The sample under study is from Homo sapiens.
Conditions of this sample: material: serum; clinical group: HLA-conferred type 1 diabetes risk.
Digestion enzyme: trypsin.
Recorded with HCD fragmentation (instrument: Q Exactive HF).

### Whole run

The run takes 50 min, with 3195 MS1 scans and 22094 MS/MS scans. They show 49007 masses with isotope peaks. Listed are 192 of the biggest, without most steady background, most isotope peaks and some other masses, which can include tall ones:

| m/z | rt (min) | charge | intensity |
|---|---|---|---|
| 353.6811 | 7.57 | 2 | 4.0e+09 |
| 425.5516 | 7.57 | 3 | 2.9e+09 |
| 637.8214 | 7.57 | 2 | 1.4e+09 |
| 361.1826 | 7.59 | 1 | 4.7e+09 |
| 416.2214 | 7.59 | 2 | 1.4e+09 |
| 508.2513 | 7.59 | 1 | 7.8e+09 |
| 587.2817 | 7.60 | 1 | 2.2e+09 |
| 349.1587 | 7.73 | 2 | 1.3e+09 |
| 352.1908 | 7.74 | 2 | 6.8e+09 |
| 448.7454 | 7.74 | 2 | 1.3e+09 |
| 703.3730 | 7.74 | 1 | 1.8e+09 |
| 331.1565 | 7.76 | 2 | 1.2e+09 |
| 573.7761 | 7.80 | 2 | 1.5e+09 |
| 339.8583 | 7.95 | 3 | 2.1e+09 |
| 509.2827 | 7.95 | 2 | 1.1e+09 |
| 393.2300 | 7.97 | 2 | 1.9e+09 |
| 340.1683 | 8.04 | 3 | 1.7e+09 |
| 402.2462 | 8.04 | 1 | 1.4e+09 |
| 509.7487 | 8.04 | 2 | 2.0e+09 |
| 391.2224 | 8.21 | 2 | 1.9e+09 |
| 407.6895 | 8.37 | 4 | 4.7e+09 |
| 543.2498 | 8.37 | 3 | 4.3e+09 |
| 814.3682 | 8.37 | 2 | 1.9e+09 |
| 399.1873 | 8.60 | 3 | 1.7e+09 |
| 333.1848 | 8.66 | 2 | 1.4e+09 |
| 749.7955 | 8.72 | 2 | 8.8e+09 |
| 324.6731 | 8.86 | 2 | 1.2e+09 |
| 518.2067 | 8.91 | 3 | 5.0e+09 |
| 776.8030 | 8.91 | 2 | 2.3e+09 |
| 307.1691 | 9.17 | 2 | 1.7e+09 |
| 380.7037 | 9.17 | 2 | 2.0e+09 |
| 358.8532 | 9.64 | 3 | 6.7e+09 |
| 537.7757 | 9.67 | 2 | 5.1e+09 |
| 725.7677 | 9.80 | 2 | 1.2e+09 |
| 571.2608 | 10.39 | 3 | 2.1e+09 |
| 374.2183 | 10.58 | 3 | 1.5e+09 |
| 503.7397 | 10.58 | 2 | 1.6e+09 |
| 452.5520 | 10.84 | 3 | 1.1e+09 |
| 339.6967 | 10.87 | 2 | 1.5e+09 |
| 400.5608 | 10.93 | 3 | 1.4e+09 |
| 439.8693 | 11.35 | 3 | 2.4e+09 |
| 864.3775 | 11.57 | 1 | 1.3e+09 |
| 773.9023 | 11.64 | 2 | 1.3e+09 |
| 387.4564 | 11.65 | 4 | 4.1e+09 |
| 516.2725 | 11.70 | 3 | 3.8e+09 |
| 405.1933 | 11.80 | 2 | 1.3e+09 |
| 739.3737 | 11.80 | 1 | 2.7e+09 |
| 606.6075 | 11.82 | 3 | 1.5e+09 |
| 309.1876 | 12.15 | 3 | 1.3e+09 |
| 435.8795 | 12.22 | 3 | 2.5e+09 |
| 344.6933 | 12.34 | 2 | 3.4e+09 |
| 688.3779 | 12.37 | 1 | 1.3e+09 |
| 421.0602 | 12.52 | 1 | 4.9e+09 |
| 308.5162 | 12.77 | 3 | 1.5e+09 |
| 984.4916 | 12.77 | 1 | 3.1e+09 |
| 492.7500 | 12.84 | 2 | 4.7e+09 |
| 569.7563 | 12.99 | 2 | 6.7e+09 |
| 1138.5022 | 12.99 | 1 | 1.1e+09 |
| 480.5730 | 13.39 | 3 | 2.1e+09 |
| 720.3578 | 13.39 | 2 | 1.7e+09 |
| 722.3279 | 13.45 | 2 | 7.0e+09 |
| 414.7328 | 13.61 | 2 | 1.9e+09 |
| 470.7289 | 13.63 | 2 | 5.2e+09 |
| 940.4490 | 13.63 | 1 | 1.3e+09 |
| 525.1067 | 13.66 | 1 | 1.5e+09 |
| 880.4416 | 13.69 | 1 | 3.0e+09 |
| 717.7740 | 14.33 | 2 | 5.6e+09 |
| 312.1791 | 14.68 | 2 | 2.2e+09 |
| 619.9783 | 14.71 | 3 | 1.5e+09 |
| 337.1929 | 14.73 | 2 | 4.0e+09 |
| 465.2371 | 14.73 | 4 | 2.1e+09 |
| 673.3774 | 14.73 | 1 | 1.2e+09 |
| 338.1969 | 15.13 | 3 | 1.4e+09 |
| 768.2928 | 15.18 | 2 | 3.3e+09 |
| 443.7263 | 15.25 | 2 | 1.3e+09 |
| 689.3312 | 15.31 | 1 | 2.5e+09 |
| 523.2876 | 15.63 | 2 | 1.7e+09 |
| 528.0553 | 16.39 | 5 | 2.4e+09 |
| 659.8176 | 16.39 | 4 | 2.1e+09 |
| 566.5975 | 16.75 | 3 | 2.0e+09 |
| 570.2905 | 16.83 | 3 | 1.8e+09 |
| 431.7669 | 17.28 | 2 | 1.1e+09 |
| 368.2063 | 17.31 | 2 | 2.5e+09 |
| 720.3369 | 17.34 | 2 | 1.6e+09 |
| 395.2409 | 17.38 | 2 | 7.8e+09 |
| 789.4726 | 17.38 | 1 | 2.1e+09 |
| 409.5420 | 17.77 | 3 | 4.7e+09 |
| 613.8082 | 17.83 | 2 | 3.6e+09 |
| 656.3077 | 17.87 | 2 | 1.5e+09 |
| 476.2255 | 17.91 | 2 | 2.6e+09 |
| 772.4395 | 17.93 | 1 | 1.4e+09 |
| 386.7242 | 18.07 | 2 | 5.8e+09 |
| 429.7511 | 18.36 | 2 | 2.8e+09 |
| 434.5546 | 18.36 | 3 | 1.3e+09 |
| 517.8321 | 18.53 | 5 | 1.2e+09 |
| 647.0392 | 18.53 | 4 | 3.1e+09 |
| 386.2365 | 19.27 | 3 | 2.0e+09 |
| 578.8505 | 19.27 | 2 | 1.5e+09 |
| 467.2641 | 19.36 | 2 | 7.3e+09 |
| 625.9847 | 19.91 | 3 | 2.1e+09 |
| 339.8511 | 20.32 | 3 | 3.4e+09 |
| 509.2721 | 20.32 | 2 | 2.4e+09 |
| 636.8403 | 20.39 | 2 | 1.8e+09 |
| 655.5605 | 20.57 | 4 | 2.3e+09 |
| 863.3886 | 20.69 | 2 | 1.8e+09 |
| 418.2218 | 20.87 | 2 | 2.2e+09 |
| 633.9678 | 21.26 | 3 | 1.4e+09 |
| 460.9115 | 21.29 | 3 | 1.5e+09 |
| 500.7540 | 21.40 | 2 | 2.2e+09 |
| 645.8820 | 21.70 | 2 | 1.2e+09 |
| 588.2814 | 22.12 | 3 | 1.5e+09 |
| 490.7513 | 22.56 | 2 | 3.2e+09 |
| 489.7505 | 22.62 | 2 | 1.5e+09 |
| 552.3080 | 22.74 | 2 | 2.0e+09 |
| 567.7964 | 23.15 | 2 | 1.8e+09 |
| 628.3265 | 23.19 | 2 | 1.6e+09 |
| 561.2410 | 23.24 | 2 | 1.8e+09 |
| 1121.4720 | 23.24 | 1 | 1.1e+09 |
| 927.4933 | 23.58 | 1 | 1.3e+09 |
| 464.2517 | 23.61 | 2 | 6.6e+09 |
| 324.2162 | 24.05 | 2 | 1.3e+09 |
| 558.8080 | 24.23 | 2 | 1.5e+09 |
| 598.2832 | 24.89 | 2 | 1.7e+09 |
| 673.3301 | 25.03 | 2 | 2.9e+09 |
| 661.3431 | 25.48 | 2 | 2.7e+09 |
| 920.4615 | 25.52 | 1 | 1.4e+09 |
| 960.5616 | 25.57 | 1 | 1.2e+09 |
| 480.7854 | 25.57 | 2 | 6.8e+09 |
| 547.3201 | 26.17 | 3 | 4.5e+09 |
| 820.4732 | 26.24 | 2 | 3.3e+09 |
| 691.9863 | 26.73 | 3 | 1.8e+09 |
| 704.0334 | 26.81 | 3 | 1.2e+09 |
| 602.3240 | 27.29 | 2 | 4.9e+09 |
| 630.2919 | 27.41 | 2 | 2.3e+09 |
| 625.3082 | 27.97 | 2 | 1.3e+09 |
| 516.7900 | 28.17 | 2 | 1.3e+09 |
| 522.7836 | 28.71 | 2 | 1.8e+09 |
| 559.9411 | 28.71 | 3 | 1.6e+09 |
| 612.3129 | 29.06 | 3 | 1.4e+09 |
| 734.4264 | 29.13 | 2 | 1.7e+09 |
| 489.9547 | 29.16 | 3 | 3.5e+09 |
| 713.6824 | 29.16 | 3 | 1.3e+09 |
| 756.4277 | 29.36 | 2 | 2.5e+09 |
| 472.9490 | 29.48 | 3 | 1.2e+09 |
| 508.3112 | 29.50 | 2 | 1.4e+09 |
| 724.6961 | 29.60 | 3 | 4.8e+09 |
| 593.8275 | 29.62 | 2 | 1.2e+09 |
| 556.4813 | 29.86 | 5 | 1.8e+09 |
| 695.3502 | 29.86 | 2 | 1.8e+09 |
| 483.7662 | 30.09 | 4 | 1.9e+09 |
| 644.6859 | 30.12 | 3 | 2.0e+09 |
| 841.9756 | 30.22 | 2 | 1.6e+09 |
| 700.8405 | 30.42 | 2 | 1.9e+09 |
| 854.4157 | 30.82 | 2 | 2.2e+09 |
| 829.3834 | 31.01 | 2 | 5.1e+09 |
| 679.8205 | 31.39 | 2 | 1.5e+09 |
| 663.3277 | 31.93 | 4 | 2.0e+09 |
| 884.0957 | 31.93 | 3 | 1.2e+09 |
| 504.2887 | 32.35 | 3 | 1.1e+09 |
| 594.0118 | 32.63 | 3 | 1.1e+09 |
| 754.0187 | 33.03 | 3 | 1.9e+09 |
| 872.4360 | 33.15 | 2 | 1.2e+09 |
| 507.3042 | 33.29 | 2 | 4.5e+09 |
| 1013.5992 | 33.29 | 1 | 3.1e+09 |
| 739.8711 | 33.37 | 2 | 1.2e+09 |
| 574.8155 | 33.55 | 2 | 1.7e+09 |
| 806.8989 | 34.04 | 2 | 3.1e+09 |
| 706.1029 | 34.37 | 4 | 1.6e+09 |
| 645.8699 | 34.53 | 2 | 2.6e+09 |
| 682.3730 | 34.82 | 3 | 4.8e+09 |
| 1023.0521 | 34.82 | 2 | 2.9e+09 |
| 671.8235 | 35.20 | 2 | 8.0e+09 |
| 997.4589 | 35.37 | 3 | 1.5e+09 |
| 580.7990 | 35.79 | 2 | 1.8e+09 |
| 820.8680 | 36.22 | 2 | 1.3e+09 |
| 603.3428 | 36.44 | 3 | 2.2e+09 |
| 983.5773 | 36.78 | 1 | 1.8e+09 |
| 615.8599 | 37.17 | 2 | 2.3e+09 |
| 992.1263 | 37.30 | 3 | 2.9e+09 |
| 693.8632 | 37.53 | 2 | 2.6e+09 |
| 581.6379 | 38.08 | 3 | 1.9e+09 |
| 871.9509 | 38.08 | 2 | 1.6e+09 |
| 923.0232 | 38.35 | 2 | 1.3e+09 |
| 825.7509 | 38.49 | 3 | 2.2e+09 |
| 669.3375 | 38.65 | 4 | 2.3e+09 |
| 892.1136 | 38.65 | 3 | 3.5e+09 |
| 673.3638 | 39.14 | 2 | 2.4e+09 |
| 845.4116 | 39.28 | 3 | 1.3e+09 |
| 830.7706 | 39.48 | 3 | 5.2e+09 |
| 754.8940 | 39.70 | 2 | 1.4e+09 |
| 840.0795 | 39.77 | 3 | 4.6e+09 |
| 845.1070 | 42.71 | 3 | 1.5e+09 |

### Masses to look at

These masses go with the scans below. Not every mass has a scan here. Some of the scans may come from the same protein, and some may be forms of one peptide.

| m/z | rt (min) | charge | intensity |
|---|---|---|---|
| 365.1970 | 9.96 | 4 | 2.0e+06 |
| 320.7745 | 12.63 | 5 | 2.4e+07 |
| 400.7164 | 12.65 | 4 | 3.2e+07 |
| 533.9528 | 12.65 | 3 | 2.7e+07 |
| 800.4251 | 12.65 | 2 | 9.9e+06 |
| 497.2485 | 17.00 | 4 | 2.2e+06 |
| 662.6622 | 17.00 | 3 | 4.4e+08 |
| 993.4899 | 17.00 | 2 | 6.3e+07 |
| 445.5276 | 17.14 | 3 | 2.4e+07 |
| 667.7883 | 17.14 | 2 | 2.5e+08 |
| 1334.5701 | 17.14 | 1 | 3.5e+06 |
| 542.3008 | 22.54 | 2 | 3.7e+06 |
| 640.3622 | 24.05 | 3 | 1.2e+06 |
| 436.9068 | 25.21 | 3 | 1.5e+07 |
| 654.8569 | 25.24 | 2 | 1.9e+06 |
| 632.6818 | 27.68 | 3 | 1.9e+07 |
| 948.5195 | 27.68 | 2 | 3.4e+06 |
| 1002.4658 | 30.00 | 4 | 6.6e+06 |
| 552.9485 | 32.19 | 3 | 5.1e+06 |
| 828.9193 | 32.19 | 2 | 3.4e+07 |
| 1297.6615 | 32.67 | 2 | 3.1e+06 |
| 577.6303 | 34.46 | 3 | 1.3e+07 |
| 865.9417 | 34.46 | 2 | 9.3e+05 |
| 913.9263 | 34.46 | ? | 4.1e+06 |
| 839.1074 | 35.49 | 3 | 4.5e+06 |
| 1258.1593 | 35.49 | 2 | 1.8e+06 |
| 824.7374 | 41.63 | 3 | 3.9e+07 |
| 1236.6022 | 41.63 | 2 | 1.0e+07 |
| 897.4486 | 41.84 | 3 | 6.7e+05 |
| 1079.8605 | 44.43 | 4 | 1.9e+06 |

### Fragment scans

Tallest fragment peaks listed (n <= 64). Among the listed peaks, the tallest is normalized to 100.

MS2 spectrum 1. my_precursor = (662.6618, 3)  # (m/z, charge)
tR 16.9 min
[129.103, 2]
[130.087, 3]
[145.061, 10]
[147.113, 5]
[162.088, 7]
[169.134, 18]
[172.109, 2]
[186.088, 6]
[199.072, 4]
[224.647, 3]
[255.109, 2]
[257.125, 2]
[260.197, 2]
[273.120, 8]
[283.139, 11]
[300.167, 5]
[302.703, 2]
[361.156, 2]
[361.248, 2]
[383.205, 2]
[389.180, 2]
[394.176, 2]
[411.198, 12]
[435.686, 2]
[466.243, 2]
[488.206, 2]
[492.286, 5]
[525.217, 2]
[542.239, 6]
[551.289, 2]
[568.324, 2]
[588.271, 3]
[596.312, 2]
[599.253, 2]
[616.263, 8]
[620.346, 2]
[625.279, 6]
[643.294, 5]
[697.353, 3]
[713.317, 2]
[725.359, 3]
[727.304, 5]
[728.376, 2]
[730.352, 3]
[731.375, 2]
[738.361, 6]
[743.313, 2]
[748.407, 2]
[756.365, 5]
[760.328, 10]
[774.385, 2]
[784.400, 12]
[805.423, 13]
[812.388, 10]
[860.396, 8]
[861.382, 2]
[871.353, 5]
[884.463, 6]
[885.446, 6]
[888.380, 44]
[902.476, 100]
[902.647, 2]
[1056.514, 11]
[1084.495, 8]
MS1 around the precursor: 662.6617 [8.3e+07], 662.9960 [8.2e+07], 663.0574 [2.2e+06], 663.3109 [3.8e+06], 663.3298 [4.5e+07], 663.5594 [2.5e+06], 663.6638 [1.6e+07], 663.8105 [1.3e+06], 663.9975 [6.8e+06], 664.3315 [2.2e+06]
Assigned peaks: 902.476 y8 | 888.380 b8 | 805.423 y7 | 411.198 int PGQQ | 283.139 int PGQ | 1056.514 a10 | 145.061 b2 | 760.328 b7 | 1084.495 b10 | 273.120 b3 | 884.463 y8-H2O | 542.239 int PGQQM | 885.446 y8-NH3 | 186.088 int GQ | 147.113 y1 | 492.286 y4 | 871.353 b8-NH3 | 130.087 y1-NH3 | 260.197 y2 | 748.407 y6 | 361.248 y3 | 620.346 y5 | 129.103 y1-H2O | 257.125 int QQ | 255.109 b3-H2O | 361.156 int QMT | 731.375 y6-NH3 | 435.686 b8-H2O++
ID: SGQSEDRQPVPGQQMTLK, very high
From: Complement C3 (C3, P01024)

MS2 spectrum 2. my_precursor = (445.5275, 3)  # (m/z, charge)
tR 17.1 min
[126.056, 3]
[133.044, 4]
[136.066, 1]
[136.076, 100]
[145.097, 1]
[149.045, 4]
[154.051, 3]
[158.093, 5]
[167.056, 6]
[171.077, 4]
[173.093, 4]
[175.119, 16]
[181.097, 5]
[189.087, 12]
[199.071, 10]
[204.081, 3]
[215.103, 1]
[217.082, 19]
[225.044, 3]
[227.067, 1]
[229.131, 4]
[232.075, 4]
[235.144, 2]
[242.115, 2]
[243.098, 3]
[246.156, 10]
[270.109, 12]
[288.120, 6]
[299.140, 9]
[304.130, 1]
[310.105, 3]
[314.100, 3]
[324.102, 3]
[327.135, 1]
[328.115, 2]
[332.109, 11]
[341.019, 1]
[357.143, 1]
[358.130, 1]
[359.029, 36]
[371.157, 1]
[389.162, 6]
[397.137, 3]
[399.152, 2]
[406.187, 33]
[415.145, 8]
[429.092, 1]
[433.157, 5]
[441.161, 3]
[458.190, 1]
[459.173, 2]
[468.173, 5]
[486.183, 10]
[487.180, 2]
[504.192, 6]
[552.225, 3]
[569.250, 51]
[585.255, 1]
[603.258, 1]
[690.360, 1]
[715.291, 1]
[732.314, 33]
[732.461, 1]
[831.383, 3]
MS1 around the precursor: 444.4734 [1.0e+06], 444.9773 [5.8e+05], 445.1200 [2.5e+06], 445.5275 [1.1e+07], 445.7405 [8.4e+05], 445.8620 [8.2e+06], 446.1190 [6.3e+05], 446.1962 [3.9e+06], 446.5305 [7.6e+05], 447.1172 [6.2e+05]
Assigned peaks: 136.076 imm. Y | 569.250 y4 | 406.187 y3 | 732.314 y5 | 217.082 b2 | 175.119 y1 | 270.109 int DTA-H2O | 189.087 a2 | 332.109 b3 | 199.071 b2-H2O | 246.156 y2 | 486.183 b5-H2O | 299.140 int YY-CO | 415.145 b4-H2O | 389.162 y3-NH3 | 504.192 b5 | 288.120 int DTA | 158.093 y1-NH3 | 433.157 b4 | 173.093 int TA | 232.075 int C[+57.0215]A | 133.044 imm. C(cam) | 229.131 y2-NH3 | 324.102 int YC[+57.0215] | 831.383 y6 | 204.081 int C[+57.0215]A-CO | 552.225 y4-NH3 | 314.100 b3-H2O | 585.255 b6-H2O | 327.135 int YY | 715.291 y5-NH3 | 145.097 int TA-CO | 603.258 b6
ID: SEDTAVYYC[+57.0215]AR, very high
From: Immunoglobulin heavy variable 1-69D (IGHV1-69D, A0A0B4J2H0) (or a close relative)

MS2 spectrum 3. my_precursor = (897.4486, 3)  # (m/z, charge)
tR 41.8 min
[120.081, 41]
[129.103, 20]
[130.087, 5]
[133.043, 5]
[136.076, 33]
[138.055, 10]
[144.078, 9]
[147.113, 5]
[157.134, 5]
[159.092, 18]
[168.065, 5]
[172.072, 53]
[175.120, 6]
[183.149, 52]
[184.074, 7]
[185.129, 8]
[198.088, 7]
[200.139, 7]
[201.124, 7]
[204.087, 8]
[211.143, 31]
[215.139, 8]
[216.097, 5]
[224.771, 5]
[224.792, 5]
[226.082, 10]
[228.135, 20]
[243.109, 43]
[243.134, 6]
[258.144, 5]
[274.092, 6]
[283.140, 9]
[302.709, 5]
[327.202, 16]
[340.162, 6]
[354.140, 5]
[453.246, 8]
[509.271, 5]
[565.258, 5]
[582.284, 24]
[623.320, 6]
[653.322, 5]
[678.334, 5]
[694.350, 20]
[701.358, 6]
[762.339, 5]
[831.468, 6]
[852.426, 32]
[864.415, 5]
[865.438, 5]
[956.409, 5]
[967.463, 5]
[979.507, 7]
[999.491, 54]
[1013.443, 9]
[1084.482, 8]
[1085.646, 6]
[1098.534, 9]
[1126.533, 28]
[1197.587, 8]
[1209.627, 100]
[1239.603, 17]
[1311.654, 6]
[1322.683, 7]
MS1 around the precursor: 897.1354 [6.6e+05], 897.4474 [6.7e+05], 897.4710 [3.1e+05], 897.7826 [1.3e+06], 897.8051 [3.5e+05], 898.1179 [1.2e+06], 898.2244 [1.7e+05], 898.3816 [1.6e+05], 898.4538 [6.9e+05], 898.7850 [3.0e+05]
Assigned peaks: 1209.627 y11 | 999.491 y9 | 172.072 b1 | 183.149 int IP-CO | 243.109 b2 | 120.081 imm. F | 136.076 imm. Y | 852.426 y8 | 211.143 int IP | 694.350 y6 | 228.135 int GGI | 129.103 y1-H2O | 159.092 imm. W | 226.082 b2-NH3 | 144.078 a1 | 283.140 int PGQ | 453.246 int PGQGL | 215.139 int LE-CO | 623.320 y5 | 243.134 int LE | 340.162 b3 | 147.113 y1 | 509.271 y4 | 130.087 y1-NH3 | 258.144 y2-NH3
ID: [+43.0058]-QAPGQGLEWMGGIIPIFGTANYAQK, low
From: Immunoglobulin heavy variable 1-69D (IGHV1-69D, A0A0B4J2H0) (or a close relative), if the peptide is right

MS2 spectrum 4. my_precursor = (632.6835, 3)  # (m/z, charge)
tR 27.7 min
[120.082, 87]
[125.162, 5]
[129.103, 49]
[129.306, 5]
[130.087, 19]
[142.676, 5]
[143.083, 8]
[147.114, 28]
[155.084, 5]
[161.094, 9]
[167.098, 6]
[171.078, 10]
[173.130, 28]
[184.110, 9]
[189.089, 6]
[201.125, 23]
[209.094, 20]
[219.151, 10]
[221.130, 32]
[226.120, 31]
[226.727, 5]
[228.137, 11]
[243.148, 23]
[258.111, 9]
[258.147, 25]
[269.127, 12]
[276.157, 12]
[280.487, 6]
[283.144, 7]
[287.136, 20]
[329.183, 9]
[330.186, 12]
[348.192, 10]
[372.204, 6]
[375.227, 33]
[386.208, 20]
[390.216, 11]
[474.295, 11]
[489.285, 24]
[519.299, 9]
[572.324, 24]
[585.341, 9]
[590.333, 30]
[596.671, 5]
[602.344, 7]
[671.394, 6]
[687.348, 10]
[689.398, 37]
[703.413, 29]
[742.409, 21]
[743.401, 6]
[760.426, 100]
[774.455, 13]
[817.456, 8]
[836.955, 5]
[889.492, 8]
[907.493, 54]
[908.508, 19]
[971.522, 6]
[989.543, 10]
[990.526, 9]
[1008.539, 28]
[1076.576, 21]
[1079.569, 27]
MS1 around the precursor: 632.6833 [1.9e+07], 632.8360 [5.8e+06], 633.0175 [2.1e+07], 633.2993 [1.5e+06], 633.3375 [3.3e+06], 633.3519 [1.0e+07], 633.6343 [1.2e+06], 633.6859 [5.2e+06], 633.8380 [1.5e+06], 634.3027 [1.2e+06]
Assigned peaks: 760.426 y7 | 120.082 imm. F | 907.493 y8 | 129.103 y1-H2O | 689.398 b6 | 375.227 y3 | 226.120 b2-NH3 | 590.333 b5 | 1008.539 y9 | 147.114 y1 | 173.130 int VT-CO | 1079.569 y10 | 258.147 y2-H2O | 489.285 b4 | 572.324 b5-H2O | 243.148 b2 | 201.125 int VT | 742.409 y7-H2O | 287.136 int GTQ | 386.208 int GTQV | 130.087 y1-NH3 | 330.186 int FVT-H2O | 276.157 y2 | 269.127 int GTQ-H2O | 390.216 b3 | 474.295 y4 | 228.137 int VQ | 348.192 int FVT | 989.543 b9 | 329.183 int TVQ | 990.526 y9-H2O | 817.456 b7 | 889.492 y8-H2O | 743.401 y7-NH3 | 671.394 b6-H2O | 372.204 b3-H2O | 971.522 b9-H2O
ID: NKFVTVQATFGTQVVEK, high
From: Complement C3 (C3, P01024)

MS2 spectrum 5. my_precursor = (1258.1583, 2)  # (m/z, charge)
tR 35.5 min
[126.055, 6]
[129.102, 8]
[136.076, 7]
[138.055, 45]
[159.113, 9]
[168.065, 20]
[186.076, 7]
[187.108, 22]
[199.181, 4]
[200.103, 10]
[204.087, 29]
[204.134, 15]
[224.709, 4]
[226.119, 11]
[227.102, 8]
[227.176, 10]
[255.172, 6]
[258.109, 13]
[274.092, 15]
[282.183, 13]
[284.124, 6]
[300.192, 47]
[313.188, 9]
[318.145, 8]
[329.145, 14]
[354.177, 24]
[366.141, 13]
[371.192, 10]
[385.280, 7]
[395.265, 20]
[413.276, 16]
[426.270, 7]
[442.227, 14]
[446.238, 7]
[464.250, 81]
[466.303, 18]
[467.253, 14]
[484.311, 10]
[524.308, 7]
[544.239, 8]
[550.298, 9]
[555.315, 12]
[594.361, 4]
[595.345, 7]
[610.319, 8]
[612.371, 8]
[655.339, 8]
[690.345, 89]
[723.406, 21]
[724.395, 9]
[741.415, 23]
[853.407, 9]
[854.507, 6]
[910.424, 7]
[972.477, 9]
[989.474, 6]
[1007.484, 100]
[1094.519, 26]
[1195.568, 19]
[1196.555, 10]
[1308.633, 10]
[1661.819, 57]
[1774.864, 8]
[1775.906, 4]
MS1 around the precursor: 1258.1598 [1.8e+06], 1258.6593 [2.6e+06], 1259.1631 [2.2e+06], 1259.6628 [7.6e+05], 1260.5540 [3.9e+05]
Assigned peaks: 1007.484 y9 | 690.345 y6 | 464.250 y4 | 1661.819 y15 | 300.192 b3 | 1094.519 y10 | 354.177 int PQQ | 741.415 b7 | 187.108 b2 | 723.406 b7-H2O | 395.265 b4-H2O | 1195.568 y11 | 466.303 b5-H2O | 413.276 b4 | 204.134 y2 | 329.145 int AQE | 442.227 int LAQE | 282.183 b3-H2O | 258.109 int QE | 226.119 int PQ | 1308.633 y12 | 227.176 int LL | 484.311 b5 | 200.103 int AQ | 371.192 int QEL | 724.395 b7-NH3 | 313.188 int LAQ | 159.113 a2 | 853.407 y7 | 544.239 int PGYPE | 655.339 int PQQLTS | 612.371 b6 | 129.102 y1-H2O | 227.102 int PE | 318.145 int PGY | 136.076 imm. Y | 910.424 y8 | 446.238 y4-H2O | 385.280 a4 | 595.345 b6-NH3 | 426.270 int LLAQ | 989.474 y9-H2O | 854.507 b8 | 199.181 int LL-CO | 594.361 b6-H2O
ID: SVLLAQELPQQLTSPGYPEPYGK, very high
From: Complement C1r subcomponent-like protein (C1RL, Q9NZP8)

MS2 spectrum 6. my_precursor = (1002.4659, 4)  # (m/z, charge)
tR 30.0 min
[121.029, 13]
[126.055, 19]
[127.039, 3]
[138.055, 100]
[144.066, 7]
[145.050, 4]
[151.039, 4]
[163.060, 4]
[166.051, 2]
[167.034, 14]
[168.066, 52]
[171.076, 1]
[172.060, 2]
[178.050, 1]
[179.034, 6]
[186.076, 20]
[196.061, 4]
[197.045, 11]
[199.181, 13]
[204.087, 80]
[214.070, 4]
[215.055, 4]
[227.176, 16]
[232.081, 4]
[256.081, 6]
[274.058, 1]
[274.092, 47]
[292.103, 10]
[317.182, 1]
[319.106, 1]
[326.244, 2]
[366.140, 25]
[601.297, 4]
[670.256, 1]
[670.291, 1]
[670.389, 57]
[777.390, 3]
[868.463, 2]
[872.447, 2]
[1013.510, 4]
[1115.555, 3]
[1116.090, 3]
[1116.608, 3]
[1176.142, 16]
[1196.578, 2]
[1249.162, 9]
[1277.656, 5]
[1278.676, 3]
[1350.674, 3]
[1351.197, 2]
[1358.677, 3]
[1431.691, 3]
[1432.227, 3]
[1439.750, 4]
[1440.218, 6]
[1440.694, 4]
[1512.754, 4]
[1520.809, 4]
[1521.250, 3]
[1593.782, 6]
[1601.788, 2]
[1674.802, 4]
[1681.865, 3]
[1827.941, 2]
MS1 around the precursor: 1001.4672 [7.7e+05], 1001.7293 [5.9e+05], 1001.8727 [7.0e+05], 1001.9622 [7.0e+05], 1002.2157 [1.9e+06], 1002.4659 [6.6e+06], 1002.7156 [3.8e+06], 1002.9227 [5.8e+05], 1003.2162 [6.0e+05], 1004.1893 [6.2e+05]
Assigned peaks: 138.055 oxonium HexNAc fragment | 204.087 oxonium HexNAc | 670.389 y6 | 168.066 oxonium HexNAc-2H2O | 274.092 oxonium NeuAc-H2O | 366.140 oxonium HexHexNAc | 186.076 oxonium HexNAc-H2O | 227.176 b2 | 1176.142 Y1++ | 199.181 a2 | 292.103 oxonium NeuAc | 1249.162 Y1+Fuc++ | 144.066 oxonium HexNAc fragment | 1277.656 Y2++ | 1439.750 Y4++ | 1358.677 Y3++ | 1350.674 Y2+Fuc++ | 326.244 b3 | 872.447 y8
ID: IIVPLNNREN[+1856.6556]ISDPTSPLR picked at isotope +2, high
From: Immunoglobulin J chain (JCHAIN, P01591)

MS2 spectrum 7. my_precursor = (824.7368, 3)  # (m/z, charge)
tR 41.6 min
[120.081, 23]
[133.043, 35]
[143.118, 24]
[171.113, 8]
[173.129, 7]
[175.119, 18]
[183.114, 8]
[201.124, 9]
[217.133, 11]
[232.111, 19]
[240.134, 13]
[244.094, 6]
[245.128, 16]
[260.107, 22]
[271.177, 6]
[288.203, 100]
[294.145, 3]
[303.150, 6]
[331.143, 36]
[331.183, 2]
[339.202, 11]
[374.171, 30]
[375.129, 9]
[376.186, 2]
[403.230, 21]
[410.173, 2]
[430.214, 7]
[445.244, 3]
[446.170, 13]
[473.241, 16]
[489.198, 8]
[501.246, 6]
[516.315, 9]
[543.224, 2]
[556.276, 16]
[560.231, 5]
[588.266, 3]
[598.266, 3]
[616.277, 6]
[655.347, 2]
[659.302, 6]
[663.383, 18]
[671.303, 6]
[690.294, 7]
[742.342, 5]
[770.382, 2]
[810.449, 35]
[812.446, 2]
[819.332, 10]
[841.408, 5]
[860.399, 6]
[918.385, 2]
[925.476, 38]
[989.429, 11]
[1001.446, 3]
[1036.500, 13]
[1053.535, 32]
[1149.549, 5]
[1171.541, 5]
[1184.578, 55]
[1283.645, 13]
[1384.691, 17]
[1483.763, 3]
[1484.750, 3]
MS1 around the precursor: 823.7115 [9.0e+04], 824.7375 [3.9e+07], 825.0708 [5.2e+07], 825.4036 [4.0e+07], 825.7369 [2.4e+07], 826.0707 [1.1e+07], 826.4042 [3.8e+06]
Assigned peaks: 288.203 y2 | 1184.578 y9 | 925.476 y7 | 331.143 b3 | 133.043 imm. C(cam) | 810.449 y6 | 1053.535 y8 | 374.171 int PFE | 143.118 a2 | 120.081 imm. F | 260.107 int C[+57.0215]V | 403.230 y3 | 232.111 int C[+57.0215]V-CO | 175.119 y1 | 663.383 y5 | 1384.691 y11 | 473.241 int PFEV | 245.128 int PF | 1036.500 y8-NH3 | 1283.645 y10 | 446.170 int C[+57.0215]VAD | 989.429 b9 | 217.133 int PF-CO | 516.315 y4 | 201.124 int VT | 183.114 int VT-H2O | 171.113 b2 | 489.198 int DPFE | 173.129 int VT-CO | 430.214 b4 | 244.094 int QD | 271.177 y2-NH3 | 860.399 b8 | 501.246 b5 | 616.277 b6 | 303.150 a3 | 1171.541 b11-H2O | 1483.763 y12 | 598.266 b6-H2O | 376.186 int FEV | 410.173 int DFF
ID: GIC[+57.0215]VADPFEVTVMQDFFIDLR, very high
From: Complement C3 (C3, P01024)

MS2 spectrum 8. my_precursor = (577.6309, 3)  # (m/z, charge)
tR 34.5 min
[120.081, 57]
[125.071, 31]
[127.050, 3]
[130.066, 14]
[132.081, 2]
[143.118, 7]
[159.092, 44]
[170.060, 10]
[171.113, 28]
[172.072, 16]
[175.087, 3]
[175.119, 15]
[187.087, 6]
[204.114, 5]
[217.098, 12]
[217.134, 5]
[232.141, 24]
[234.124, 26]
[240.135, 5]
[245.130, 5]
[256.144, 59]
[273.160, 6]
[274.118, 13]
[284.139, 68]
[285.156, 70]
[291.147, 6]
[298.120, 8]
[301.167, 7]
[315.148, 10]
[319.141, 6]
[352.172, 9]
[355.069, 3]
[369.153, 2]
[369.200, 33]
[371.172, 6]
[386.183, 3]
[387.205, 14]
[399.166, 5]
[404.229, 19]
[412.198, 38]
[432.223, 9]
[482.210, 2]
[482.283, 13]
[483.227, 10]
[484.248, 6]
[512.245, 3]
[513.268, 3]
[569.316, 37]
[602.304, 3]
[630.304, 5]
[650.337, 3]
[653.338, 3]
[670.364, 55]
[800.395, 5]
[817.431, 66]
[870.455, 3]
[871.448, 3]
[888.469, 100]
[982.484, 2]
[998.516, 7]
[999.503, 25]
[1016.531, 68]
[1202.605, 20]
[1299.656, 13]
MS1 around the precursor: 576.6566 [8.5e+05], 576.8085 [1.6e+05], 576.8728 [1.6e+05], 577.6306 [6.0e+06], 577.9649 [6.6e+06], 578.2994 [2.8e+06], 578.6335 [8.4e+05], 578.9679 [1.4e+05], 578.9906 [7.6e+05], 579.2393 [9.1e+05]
Assigned peaks: 888.469 y8 | 285.156 b3 | 284.139 int PW | 1016.531 y9 | 817.431 y7 | 256.144 int PW-CO | 120.081 imm. F | 670.364 y6 | 159.092 imm. W | 412.198 int PWQ | 569.316 y5 | 369.200 y3 | 171.113 b2 | 999.503 y9-NH3 | 232.141 y2 | 1202.605 y10 | 404.229 a4 | 172.072 int GN | 175.119 y1 | 1299.656 y11 | 482.283 y4 | 315.148 int WQ | 352.172 y3-NH3 | 432.223 b4 | 143.118 a2 | 998.516 y9-H2O | 319.141 int GNF | 217.134 int FP-CO | 630.304 int PWQAF | 245.130 int FP | 871.448 y8-NH3 | 386.183 int WQA | 653.338 y6-NH3 | 512.245 b5-NH3 | 650.337 y11++ | 870.455 y8-H2O
ID: LGNFPWQAFTSIHGR, very high
From: Complement C1r subcomponent-like protein (C1RL, Q9NZP8)

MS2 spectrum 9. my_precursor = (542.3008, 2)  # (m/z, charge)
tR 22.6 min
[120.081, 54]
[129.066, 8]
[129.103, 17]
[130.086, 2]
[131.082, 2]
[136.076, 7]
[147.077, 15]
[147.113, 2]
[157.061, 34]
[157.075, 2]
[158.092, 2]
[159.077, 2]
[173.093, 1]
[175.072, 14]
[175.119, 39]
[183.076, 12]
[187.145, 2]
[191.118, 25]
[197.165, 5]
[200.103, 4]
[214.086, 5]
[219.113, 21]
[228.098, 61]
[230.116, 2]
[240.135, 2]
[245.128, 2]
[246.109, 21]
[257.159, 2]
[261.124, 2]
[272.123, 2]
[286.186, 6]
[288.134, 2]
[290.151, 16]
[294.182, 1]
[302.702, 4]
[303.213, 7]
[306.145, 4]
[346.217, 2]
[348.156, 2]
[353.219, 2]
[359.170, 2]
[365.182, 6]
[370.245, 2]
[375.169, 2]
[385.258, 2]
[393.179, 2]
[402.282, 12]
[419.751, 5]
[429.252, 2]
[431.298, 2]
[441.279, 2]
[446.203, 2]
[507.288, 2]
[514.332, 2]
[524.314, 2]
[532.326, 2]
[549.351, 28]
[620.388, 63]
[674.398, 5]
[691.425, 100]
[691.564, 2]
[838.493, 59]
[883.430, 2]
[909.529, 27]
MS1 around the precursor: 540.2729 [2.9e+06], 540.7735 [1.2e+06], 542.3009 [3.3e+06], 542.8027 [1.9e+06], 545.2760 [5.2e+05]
Assigned peaks: 691.425 y6 | 620.388 y5 | 228.098 b3-H2O | 838.493 y7 | 120.081 imm. F | 175.119 y1 | 157.061 b2-H2O | 549.351 y4 | 909.529 y8 | 191.118 int AF-CO | 219.113 int AF | 246.109 b3 | 290.151 int AFA | 147.077 a2 | 175.072 b2 | 402.282 y3 | 303.213 y2 | 286.186 y2-NH3 | 365.182 a4 | 674.398 y6-NH3 | 419.751 y7++ | 306.145 int SAF | 393.179 b4 | 385.258 y3-NH3 | 131.082 int SA-CO | 159.077 int SA | 288.134 int SAF-H2O | 375.169 b4-H2O | 346.217 y6++ | 532.326 y4-NH3 | 158.092 y1-NH3 | 446.203 b5-H2O
ID: SSAFAAFVKR, very high
From: Complement C3 (C3, P01024)

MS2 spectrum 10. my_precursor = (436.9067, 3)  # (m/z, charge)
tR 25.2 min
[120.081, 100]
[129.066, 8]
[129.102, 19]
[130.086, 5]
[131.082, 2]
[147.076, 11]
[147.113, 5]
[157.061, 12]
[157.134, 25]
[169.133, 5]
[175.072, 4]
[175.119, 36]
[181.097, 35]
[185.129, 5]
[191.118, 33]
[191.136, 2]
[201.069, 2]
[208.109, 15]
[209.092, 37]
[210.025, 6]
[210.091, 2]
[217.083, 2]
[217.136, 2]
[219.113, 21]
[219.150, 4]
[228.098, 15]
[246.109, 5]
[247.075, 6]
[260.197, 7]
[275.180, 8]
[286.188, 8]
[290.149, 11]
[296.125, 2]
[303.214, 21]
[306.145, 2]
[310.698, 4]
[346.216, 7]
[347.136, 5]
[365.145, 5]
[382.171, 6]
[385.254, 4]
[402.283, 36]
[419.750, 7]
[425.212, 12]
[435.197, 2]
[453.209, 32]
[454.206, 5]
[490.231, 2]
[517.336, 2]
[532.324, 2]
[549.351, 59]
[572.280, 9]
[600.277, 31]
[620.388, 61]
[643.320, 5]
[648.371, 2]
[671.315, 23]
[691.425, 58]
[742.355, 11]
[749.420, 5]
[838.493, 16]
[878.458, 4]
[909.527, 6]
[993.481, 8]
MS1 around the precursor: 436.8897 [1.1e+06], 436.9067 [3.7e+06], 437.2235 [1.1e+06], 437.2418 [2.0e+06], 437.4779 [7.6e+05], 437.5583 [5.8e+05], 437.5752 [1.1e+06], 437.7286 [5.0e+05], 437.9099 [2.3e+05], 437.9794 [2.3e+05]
Against scan 9, the neutral mass is about 225.11 Da heavier. The peaks in common include that scan's y3, y4, y5, y6, y6++, y7, y7++ and y8.
Assigned peaks: 120.081 imm. F | 620.388 y5 | 549.351 y4 | 691.425 y6 | 209.092 b2-NH3 | 175.119 y1 | 402.283 y3 | 191.118 int AF-CO | 453.209 b5-H2O | 600.277 b6-H2O | 671.315 b7-H2O | 303.214 y2 | 219.113 int AF | 838.493 y7 | 228.098 int SSA-H2O | 208.109 b2-H2O | 157.061 int SS-H2O | 742.355 b8-H2O | 290.149 int AFA | 147.076 int SS-CO | 275.180 y4++ | 286.188 y2-NH3 | 419.750 y7++ | 346.216 y6++ | 382.171 b4-H2O | 909.527 y8 | 246.109 int SSA | 310.698 y5++ | 175.072 int SS | 385.254 y3-NH3 | 532.324 y4-NH3 | 296.125 b3-NH3 | 306.145 int SAF | 490.231 int PSSAF
ID: QPSSAFAAFVKR, very high
From: Complement C3 (C3, P01024)

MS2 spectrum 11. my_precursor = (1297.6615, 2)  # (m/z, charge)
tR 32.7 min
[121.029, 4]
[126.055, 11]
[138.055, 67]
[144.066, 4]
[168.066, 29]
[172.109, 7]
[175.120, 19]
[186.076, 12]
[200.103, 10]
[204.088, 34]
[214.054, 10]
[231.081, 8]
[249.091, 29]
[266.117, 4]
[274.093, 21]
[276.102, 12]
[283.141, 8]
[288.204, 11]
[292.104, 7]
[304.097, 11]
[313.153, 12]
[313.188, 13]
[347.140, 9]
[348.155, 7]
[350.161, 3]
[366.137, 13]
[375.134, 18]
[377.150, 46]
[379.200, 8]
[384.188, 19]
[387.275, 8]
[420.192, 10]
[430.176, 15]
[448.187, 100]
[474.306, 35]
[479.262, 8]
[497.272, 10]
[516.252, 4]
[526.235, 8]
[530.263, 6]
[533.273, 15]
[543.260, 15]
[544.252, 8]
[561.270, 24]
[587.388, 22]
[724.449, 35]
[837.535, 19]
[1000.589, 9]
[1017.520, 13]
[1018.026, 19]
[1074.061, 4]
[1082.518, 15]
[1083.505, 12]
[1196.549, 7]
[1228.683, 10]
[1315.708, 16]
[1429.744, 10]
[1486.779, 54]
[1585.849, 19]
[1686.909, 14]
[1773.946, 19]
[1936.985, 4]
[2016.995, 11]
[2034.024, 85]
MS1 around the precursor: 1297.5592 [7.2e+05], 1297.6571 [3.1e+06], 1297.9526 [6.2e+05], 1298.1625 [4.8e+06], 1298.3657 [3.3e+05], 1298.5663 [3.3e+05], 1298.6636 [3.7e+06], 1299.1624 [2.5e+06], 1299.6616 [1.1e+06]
Assigned peaks: 448.187 b4 | 2034.024 y18 | 1486.779 y13 | 377.150 b3 | 474.306 y4 | 724.449 y6 | 249.091 b2 | 561.270 b5 | 587.388 y5 | 175.120 y1 | 837.535 y7 | 384.188 b4-CH4SO | 1585.849 y14 | 1773.946 y16 | 1018.026 y18++ isotope | 1315.708 y11 | 543.260 b5-H2O | 430.176 b4-H2O | 533.273 a5 | 1686.909 y15 | 313.188 int QAL | 1017.520 y18++ | 313.153 b3-CH4SO | 276.102 int M[+15.9949]Q | 2016.995 y18-NH3 | 288.204 y2 | 200.103 int QA | 1429.744 y12 | 420.192 a4 | 1228.683 y10 | 497.272 b5-CH4SO | 1000.589 y8 | 347.140 int M[+15.9949]QA | 387.275 y3 | 231.081 b2-H2O | 544.252 b5-NH3 | 348.155 int PYS | 172.109 int QA-CO | 1936.985 y17 | 1074.061 y19++
ID: TM[+15.9949]QALPYSTVGNSNNYLHLSVLR, very high
From: Complement C3 (C3, P01024)

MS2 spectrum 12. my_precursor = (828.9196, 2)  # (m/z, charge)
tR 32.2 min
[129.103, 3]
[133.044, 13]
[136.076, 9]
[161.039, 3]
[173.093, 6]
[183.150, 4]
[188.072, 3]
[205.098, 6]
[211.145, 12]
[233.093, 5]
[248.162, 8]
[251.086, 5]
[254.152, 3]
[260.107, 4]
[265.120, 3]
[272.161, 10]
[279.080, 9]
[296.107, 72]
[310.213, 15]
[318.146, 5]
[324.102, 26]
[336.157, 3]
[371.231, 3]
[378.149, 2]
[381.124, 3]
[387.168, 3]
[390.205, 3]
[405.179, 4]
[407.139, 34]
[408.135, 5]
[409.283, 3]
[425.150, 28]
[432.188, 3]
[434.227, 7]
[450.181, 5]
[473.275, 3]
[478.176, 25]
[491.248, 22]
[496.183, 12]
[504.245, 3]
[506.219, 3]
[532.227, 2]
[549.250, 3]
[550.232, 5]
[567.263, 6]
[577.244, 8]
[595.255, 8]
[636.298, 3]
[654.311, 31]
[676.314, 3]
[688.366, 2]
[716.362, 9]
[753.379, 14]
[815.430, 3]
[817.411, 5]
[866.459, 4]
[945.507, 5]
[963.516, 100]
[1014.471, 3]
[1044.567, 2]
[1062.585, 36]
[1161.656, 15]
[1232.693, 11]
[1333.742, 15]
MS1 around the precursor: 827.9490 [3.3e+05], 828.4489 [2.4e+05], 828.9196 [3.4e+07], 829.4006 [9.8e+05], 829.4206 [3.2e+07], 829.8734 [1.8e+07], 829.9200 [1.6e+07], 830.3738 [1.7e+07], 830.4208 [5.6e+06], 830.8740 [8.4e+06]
Assigned peaks: 963.516 y9 | 296.107 a2 | 1062.585 y10 | 407.139 b3-H2O | 654.311 y6 | 425.150 b3 | 324.102 b2 | 478.176 b4-H2O | 491.248 y5 | 1161.656 y11 | 1333.742 y13 | 310.213 int VPL | 753.379 y7 | 133.044 a1 | 496.183 b4 | 211.145 int PL | 1232.693 y12 | 272.161 int TAV | 136.076 imm. Y | 577.244 b5-H2O | 248.162 y2 | 595.255 b5 | 434.227 y4 | 567.263 a5 | 173.093 int TA | 318.146 int YTA-H2O | 945.507 y9-H2O | 866.459 y8 | 183.150 int PL-CO | 473.275 int PLVY | 265.120 int YT | 409.283 int VVPL | 254.152 int TAV-H2O | 129.103 y1-H2O | 676.314 b6-H2O | 636.298 y6-H2O | 371.231 int TAVV | 336.157 int YTA | 1044.567 y10-H2O
ID: C[+57.0215]YTAVVPLVYGGETK, very high
From: Immunoglobulin J chain (JCHAIN, P01591)

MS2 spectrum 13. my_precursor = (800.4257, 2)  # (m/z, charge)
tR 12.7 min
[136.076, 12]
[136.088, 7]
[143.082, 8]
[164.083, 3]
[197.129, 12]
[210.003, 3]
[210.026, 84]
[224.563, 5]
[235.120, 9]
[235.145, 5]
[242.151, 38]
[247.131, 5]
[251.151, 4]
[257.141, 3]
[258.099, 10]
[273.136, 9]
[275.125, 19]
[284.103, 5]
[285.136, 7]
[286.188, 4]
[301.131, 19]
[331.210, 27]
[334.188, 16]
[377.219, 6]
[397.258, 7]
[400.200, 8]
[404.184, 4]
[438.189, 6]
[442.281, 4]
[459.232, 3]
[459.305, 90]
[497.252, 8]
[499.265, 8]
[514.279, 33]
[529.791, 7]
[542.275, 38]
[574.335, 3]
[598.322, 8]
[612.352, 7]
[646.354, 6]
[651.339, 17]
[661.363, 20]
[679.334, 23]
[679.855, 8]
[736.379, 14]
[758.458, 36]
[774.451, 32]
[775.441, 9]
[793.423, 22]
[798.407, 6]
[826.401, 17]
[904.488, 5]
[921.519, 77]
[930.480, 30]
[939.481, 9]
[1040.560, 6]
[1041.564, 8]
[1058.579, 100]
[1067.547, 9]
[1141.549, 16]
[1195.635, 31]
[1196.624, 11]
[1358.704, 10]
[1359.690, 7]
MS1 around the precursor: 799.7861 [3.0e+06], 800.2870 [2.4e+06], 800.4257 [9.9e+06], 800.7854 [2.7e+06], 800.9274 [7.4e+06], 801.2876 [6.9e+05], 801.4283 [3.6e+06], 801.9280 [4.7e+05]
Assigned peaks: 1058.579 y9 | 459.305 y4 | 921.519 y8 | 242.151 b3 | 542.275 b5 | 514.279 a5 | 774.451 y7 | 1195.635 y10 | 679.334 b6 | 661.363 y6 | 301.131 int YH | 275.125 int HH | 651.339 a6 | 826.401 b7 | 1141.549 b10 | 136.076 imm. Y | 1358.704 y11 | 273.136 int YH-CO | 939.481 b8 | 598.322 y10++ | 679.855 y11++ | 400.200 int VYH | 143.082 b2 | 285.136 int HF | 529.791 y9++ | 1040.560 y9-H2O | 438.189 int YHH | 798.407 a7 | 247.131 int HH-CO | 904.488 y8-NH3 | 286.188 y2-NH3 | 442.281 y4-NH3 | 257.141 int HF-CO | 574.335 y5
ID: AAVYHHFISDGVRK, very high
From: Complement C3 (C3, P01024)

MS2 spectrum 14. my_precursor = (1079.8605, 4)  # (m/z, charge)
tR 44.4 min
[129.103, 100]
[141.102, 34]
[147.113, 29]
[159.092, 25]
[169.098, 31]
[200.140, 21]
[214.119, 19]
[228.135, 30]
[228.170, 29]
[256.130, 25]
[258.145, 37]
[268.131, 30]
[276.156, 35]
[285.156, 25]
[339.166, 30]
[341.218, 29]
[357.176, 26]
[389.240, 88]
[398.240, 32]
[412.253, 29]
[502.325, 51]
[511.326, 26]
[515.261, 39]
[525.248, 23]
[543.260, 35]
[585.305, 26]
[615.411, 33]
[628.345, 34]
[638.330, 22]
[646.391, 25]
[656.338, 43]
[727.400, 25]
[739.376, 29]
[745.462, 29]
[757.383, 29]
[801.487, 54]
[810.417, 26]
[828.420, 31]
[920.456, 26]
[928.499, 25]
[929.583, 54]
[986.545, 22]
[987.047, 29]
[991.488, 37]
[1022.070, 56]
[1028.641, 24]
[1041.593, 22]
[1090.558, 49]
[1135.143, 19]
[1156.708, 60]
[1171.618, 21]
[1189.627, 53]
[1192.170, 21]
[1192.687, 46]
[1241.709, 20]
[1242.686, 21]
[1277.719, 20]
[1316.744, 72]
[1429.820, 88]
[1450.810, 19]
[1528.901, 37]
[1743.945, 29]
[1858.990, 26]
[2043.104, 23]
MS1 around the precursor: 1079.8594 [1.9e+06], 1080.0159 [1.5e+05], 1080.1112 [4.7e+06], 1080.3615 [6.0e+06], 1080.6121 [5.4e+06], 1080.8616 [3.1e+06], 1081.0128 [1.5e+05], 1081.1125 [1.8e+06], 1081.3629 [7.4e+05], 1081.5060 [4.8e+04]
Assigned peaks: 129.103 y1-H2O | 389.240 y3 | 1429.820 y12 | 1316.744 y11 | 1156.708 y10 | 1022.070 y18++ | 801.487 y6 | 929.583 y7 | 1189.627 b11 | 502.325 y4 | 1090.558 b10 | 656.338 b6 | 515.261 a5 | 1528.901 y13 | 258.145 y2-H2O | 991.488 b9 | 276.156 y2 | 543.260 b5 | 628.345 a6 | 141.102 a2 | 615.411 y5 | 398.240 int LAVN | 828.420 b8 | 169.098 b2 | 339.166 b4-H2O | 228.135 a3 | 757.383 b7 | 341.218 int NLI | 987.047 y17++ isotope | 228.170 int VK | 739.376 b7-H2O | 147.113 y1 | 412.253 int NLIA | 357.176 b4 | 1858.990 y16 | 585.305 int PSTWL | 810.417 b8-H2O | 159.092 imm. W | 256.130 b3 | 285.156 int AVN | 1028.641 y8 | 525.248 b5-H2O | 2043.104 y18 | 986.545 y17++ | 638.330 b6-H2O | 1171.618 b11-H2O | 1192.170 y21++ | 1241.709 y22++ | 1450.810 y26++ | 214.119 int VN | 1135.143 y20++
ID: APSTWLTAYVVKVFSLAVNLIAIDSQVLC[+57.0215]GAVKWLILEK, very high
From: Complement C3 (C3, P01024)

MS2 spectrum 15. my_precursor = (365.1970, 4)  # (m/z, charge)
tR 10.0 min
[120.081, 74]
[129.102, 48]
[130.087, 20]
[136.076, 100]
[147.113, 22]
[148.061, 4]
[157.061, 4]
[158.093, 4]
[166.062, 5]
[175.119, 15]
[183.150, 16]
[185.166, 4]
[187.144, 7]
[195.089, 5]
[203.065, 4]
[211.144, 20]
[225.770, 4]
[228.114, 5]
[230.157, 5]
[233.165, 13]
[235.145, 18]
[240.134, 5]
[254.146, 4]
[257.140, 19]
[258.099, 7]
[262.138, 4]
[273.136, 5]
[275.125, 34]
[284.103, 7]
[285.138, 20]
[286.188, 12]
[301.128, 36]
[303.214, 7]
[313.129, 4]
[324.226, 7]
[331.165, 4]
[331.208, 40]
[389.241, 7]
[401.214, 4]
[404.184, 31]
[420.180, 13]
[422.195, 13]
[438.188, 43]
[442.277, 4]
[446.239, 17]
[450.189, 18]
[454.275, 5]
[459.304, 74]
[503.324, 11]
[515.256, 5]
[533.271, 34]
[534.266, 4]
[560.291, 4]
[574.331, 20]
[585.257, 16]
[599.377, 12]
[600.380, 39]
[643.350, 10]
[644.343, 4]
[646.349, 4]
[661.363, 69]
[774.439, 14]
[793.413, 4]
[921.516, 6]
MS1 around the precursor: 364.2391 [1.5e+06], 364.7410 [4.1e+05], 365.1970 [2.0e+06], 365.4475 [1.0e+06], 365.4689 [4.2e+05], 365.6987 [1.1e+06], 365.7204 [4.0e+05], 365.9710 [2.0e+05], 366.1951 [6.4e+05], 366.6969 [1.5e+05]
Compared with scan 13, this peptide measures about 142.08 Da lighter. Recurring here: that scan's y4, y5, y6 and y8.
Assigned peaks: 136.076 imm. Y | 459.304 y4 | 120.081 imm. F | 661.363 y6 | 129.102 y1-H2O | 438.188 int YHH | 301.128 int YH | 275.125 int HH | 147.113 y1 | 574.331 y5 | 130.087 y1-NH3 | 235.145 a2 | 585.257 int YHHF | 422.195 int HHF | 286.188 y2-NH3 | 643.350 y6-H2O | 303.214 y2 | 921.516 y8 | 230.157 y4++ | 273.136 int YH-CO | 203.065 int SD | 442.277 y4-NH3
ID: VYHHFISDGVRK, very high
From: Complement C3 (C3, P01024)

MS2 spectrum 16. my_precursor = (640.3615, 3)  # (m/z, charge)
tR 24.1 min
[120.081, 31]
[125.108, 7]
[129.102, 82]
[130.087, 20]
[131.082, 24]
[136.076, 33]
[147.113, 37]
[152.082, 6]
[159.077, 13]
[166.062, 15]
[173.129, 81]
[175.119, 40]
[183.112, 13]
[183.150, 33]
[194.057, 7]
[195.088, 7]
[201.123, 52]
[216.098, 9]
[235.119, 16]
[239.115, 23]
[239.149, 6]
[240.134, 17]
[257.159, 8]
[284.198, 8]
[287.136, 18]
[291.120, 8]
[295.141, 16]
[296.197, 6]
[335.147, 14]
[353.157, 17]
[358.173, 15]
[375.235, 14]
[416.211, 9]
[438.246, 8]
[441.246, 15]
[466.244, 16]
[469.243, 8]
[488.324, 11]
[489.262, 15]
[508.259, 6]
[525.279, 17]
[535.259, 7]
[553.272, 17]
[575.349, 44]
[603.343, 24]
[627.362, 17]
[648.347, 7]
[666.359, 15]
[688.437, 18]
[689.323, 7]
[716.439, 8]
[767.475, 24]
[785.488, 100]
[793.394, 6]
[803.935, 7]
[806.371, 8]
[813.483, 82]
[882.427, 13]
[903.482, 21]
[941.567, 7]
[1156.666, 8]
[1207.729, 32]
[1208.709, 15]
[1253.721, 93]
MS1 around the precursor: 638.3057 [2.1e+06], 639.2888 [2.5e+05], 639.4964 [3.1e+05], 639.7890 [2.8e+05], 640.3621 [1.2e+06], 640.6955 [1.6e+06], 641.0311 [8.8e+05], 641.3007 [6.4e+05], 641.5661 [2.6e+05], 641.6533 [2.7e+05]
Assigned peaks: 785.488 y7 | 1253.721 y11 | 173.129 a2 | 201.123 b2 | 575.349 y5 | 175.119 y1 | 767.475 y7-H2O | 239.115 int TH | 903.482 y16++ | 688.437 y6 | 353.157 int NTH | 627.362 y11++ | 466.244 int INTH | 235.119 int HP | 666.359 b6 | 335.147 int NTH-H2O | 375.235 y3 | 183.112 b2-H2O | 488.324 y4 | 216.098 int NT | 416.211 int SINT | 257.159 y2-NH3 | 1156.666 y10 | 469.243 int PSQK[+27.9949] | 941.567 y8 | 648.347 b6-H2O | 296.197 b3-H2O
ID: LSINTHPSQK[+27.9949]PLSITVR, moderate; else LSINTHPS[+27.9949]QKPLSITVR, very low; else LSINTHPSQKPLS[+27.9949]ITVR, very low
Same sequence; the site is what is uncertain.
From: Complement C3 (C3, P01024)

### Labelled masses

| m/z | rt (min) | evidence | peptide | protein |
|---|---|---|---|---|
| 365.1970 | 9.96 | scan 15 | VYHHFISDGVRK | C3 |
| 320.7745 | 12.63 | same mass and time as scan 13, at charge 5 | AAVYHHFISDGVRK | C3 |
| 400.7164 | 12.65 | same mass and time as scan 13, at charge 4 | AAVYHHFISDGVRK | C3 |
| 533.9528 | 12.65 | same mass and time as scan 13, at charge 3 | AAVYHHFISDGVRK | C3 |
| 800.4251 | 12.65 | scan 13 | AAVYHHFISDGVRK | C3 |
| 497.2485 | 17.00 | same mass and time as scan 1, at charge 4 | SGQSEDRQPVPGQQMTLK | C3 |
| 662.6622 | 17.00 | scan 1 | SGQSEDRQPVPGQQMTLK | C3 |
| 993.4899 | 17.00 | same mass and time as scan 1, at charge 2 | SGQSEDRQPVPGQQMTLK | C3 |
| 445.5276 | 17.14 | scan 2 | SEDTAVYYC[+57.0215]AR | IGHV1-69D (or a close relative) |
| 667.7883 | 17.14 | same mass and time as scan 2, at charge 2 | SEDTAVYYC[+57.0215]AR | IGHV1-69D (or a close relative) |
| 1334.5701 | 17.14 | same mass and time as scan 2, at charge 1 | SEDTAVYYC[+57.0215]AR | IGHV1-69D (or a close relative) |
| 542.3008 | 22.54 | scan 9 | SSAFAAFVKR | C3 |
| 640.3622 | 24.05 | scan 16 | LSINTHPSQK[+27.9949]PLSITVR (site uncertain) | C3 |
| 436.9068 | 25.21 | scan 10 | QPSSAFAAFVKR | C3 |
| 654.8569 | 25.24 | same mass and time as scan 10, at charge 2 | QPSSAFAAFVKR | C3 |
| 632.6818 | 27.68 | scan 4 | NKFVTVQATFGTQVVEK | C3 |
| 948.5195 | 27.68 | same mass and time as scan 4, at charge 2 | NKFVTVQATFGTQVVEK | C3 |
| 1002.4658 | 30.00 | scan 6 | IIVPLNNREN[+1856.6556]ISDPTSPLR picked at isotope +2 | JCHAIN |
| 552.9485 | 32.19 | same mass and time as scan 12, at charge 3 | C[+57.0215]YTAVVPLVYGGETK | JCHAIN |
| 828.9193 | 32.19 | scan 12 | C[+57.0215]YTAVVPLVYGGETK | JCHAIN |
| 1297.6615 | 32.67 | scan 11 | TM[+15.9949]QALPYSTVGNSNNYLHLSVLR | C3 |
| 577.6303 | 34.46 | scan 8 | LGNFPWQAFTSIHGR | C1RL |
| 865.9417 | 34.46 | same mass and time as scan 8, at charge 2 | LGNFPWQAFTSIHGR | C1RL |
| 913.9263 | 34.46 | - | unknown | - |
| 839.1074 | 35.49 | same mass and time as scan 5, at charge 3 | SVLLAQELPQQLTSPGYPEPYGK | C1RL |
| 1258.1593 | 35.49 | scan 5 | SVLLAQELPQQLTSPGYPEPYGK | C1RL |
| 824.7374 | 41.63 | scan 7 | GIC[+57.0215]VADPFEVTVMQDFFIDLR | C3 |
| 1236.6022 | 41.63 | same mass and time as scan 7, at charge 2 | GIC[+57.0215]VADPFEVTVMQDFFIDLR | C3 |
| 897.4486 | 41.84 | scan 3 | [+43.0058]-QAPGQGLEWMGGIIPIFGTANYAQK (only a guess) | IGHV1-69D (or a close relative), if the peptide is right |
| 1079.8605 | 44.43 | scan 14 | APSTWLTAYVVKVFSLAVNLIAIDSQVLC[+57.0215]GAVKWLILEK | C3 |

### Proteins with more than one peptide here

- Scans 1, 4, 7, 9, 10, 11, 13, 14, 15 and 16: 10 peptides of Complement C3 (C3, P01024). These scans cover residues 103-119, 409-425, 440-462, 567-584, 814-834, 914-927 and 1061-1111 of its 1663 residues.
- Scans 5 and 8: 2 peptides of Complement C1r subcomponent-like protein (C1RL, Q9NZP8). These scans cover residues 41-63 and 253-267 of its 487 residues.
- Scans 6 and 12: 2 peptides of Immunoglobulin J chain (JCHAIN, P01591). These scans cover residues 62-80 and 131-145 of its 159 residues.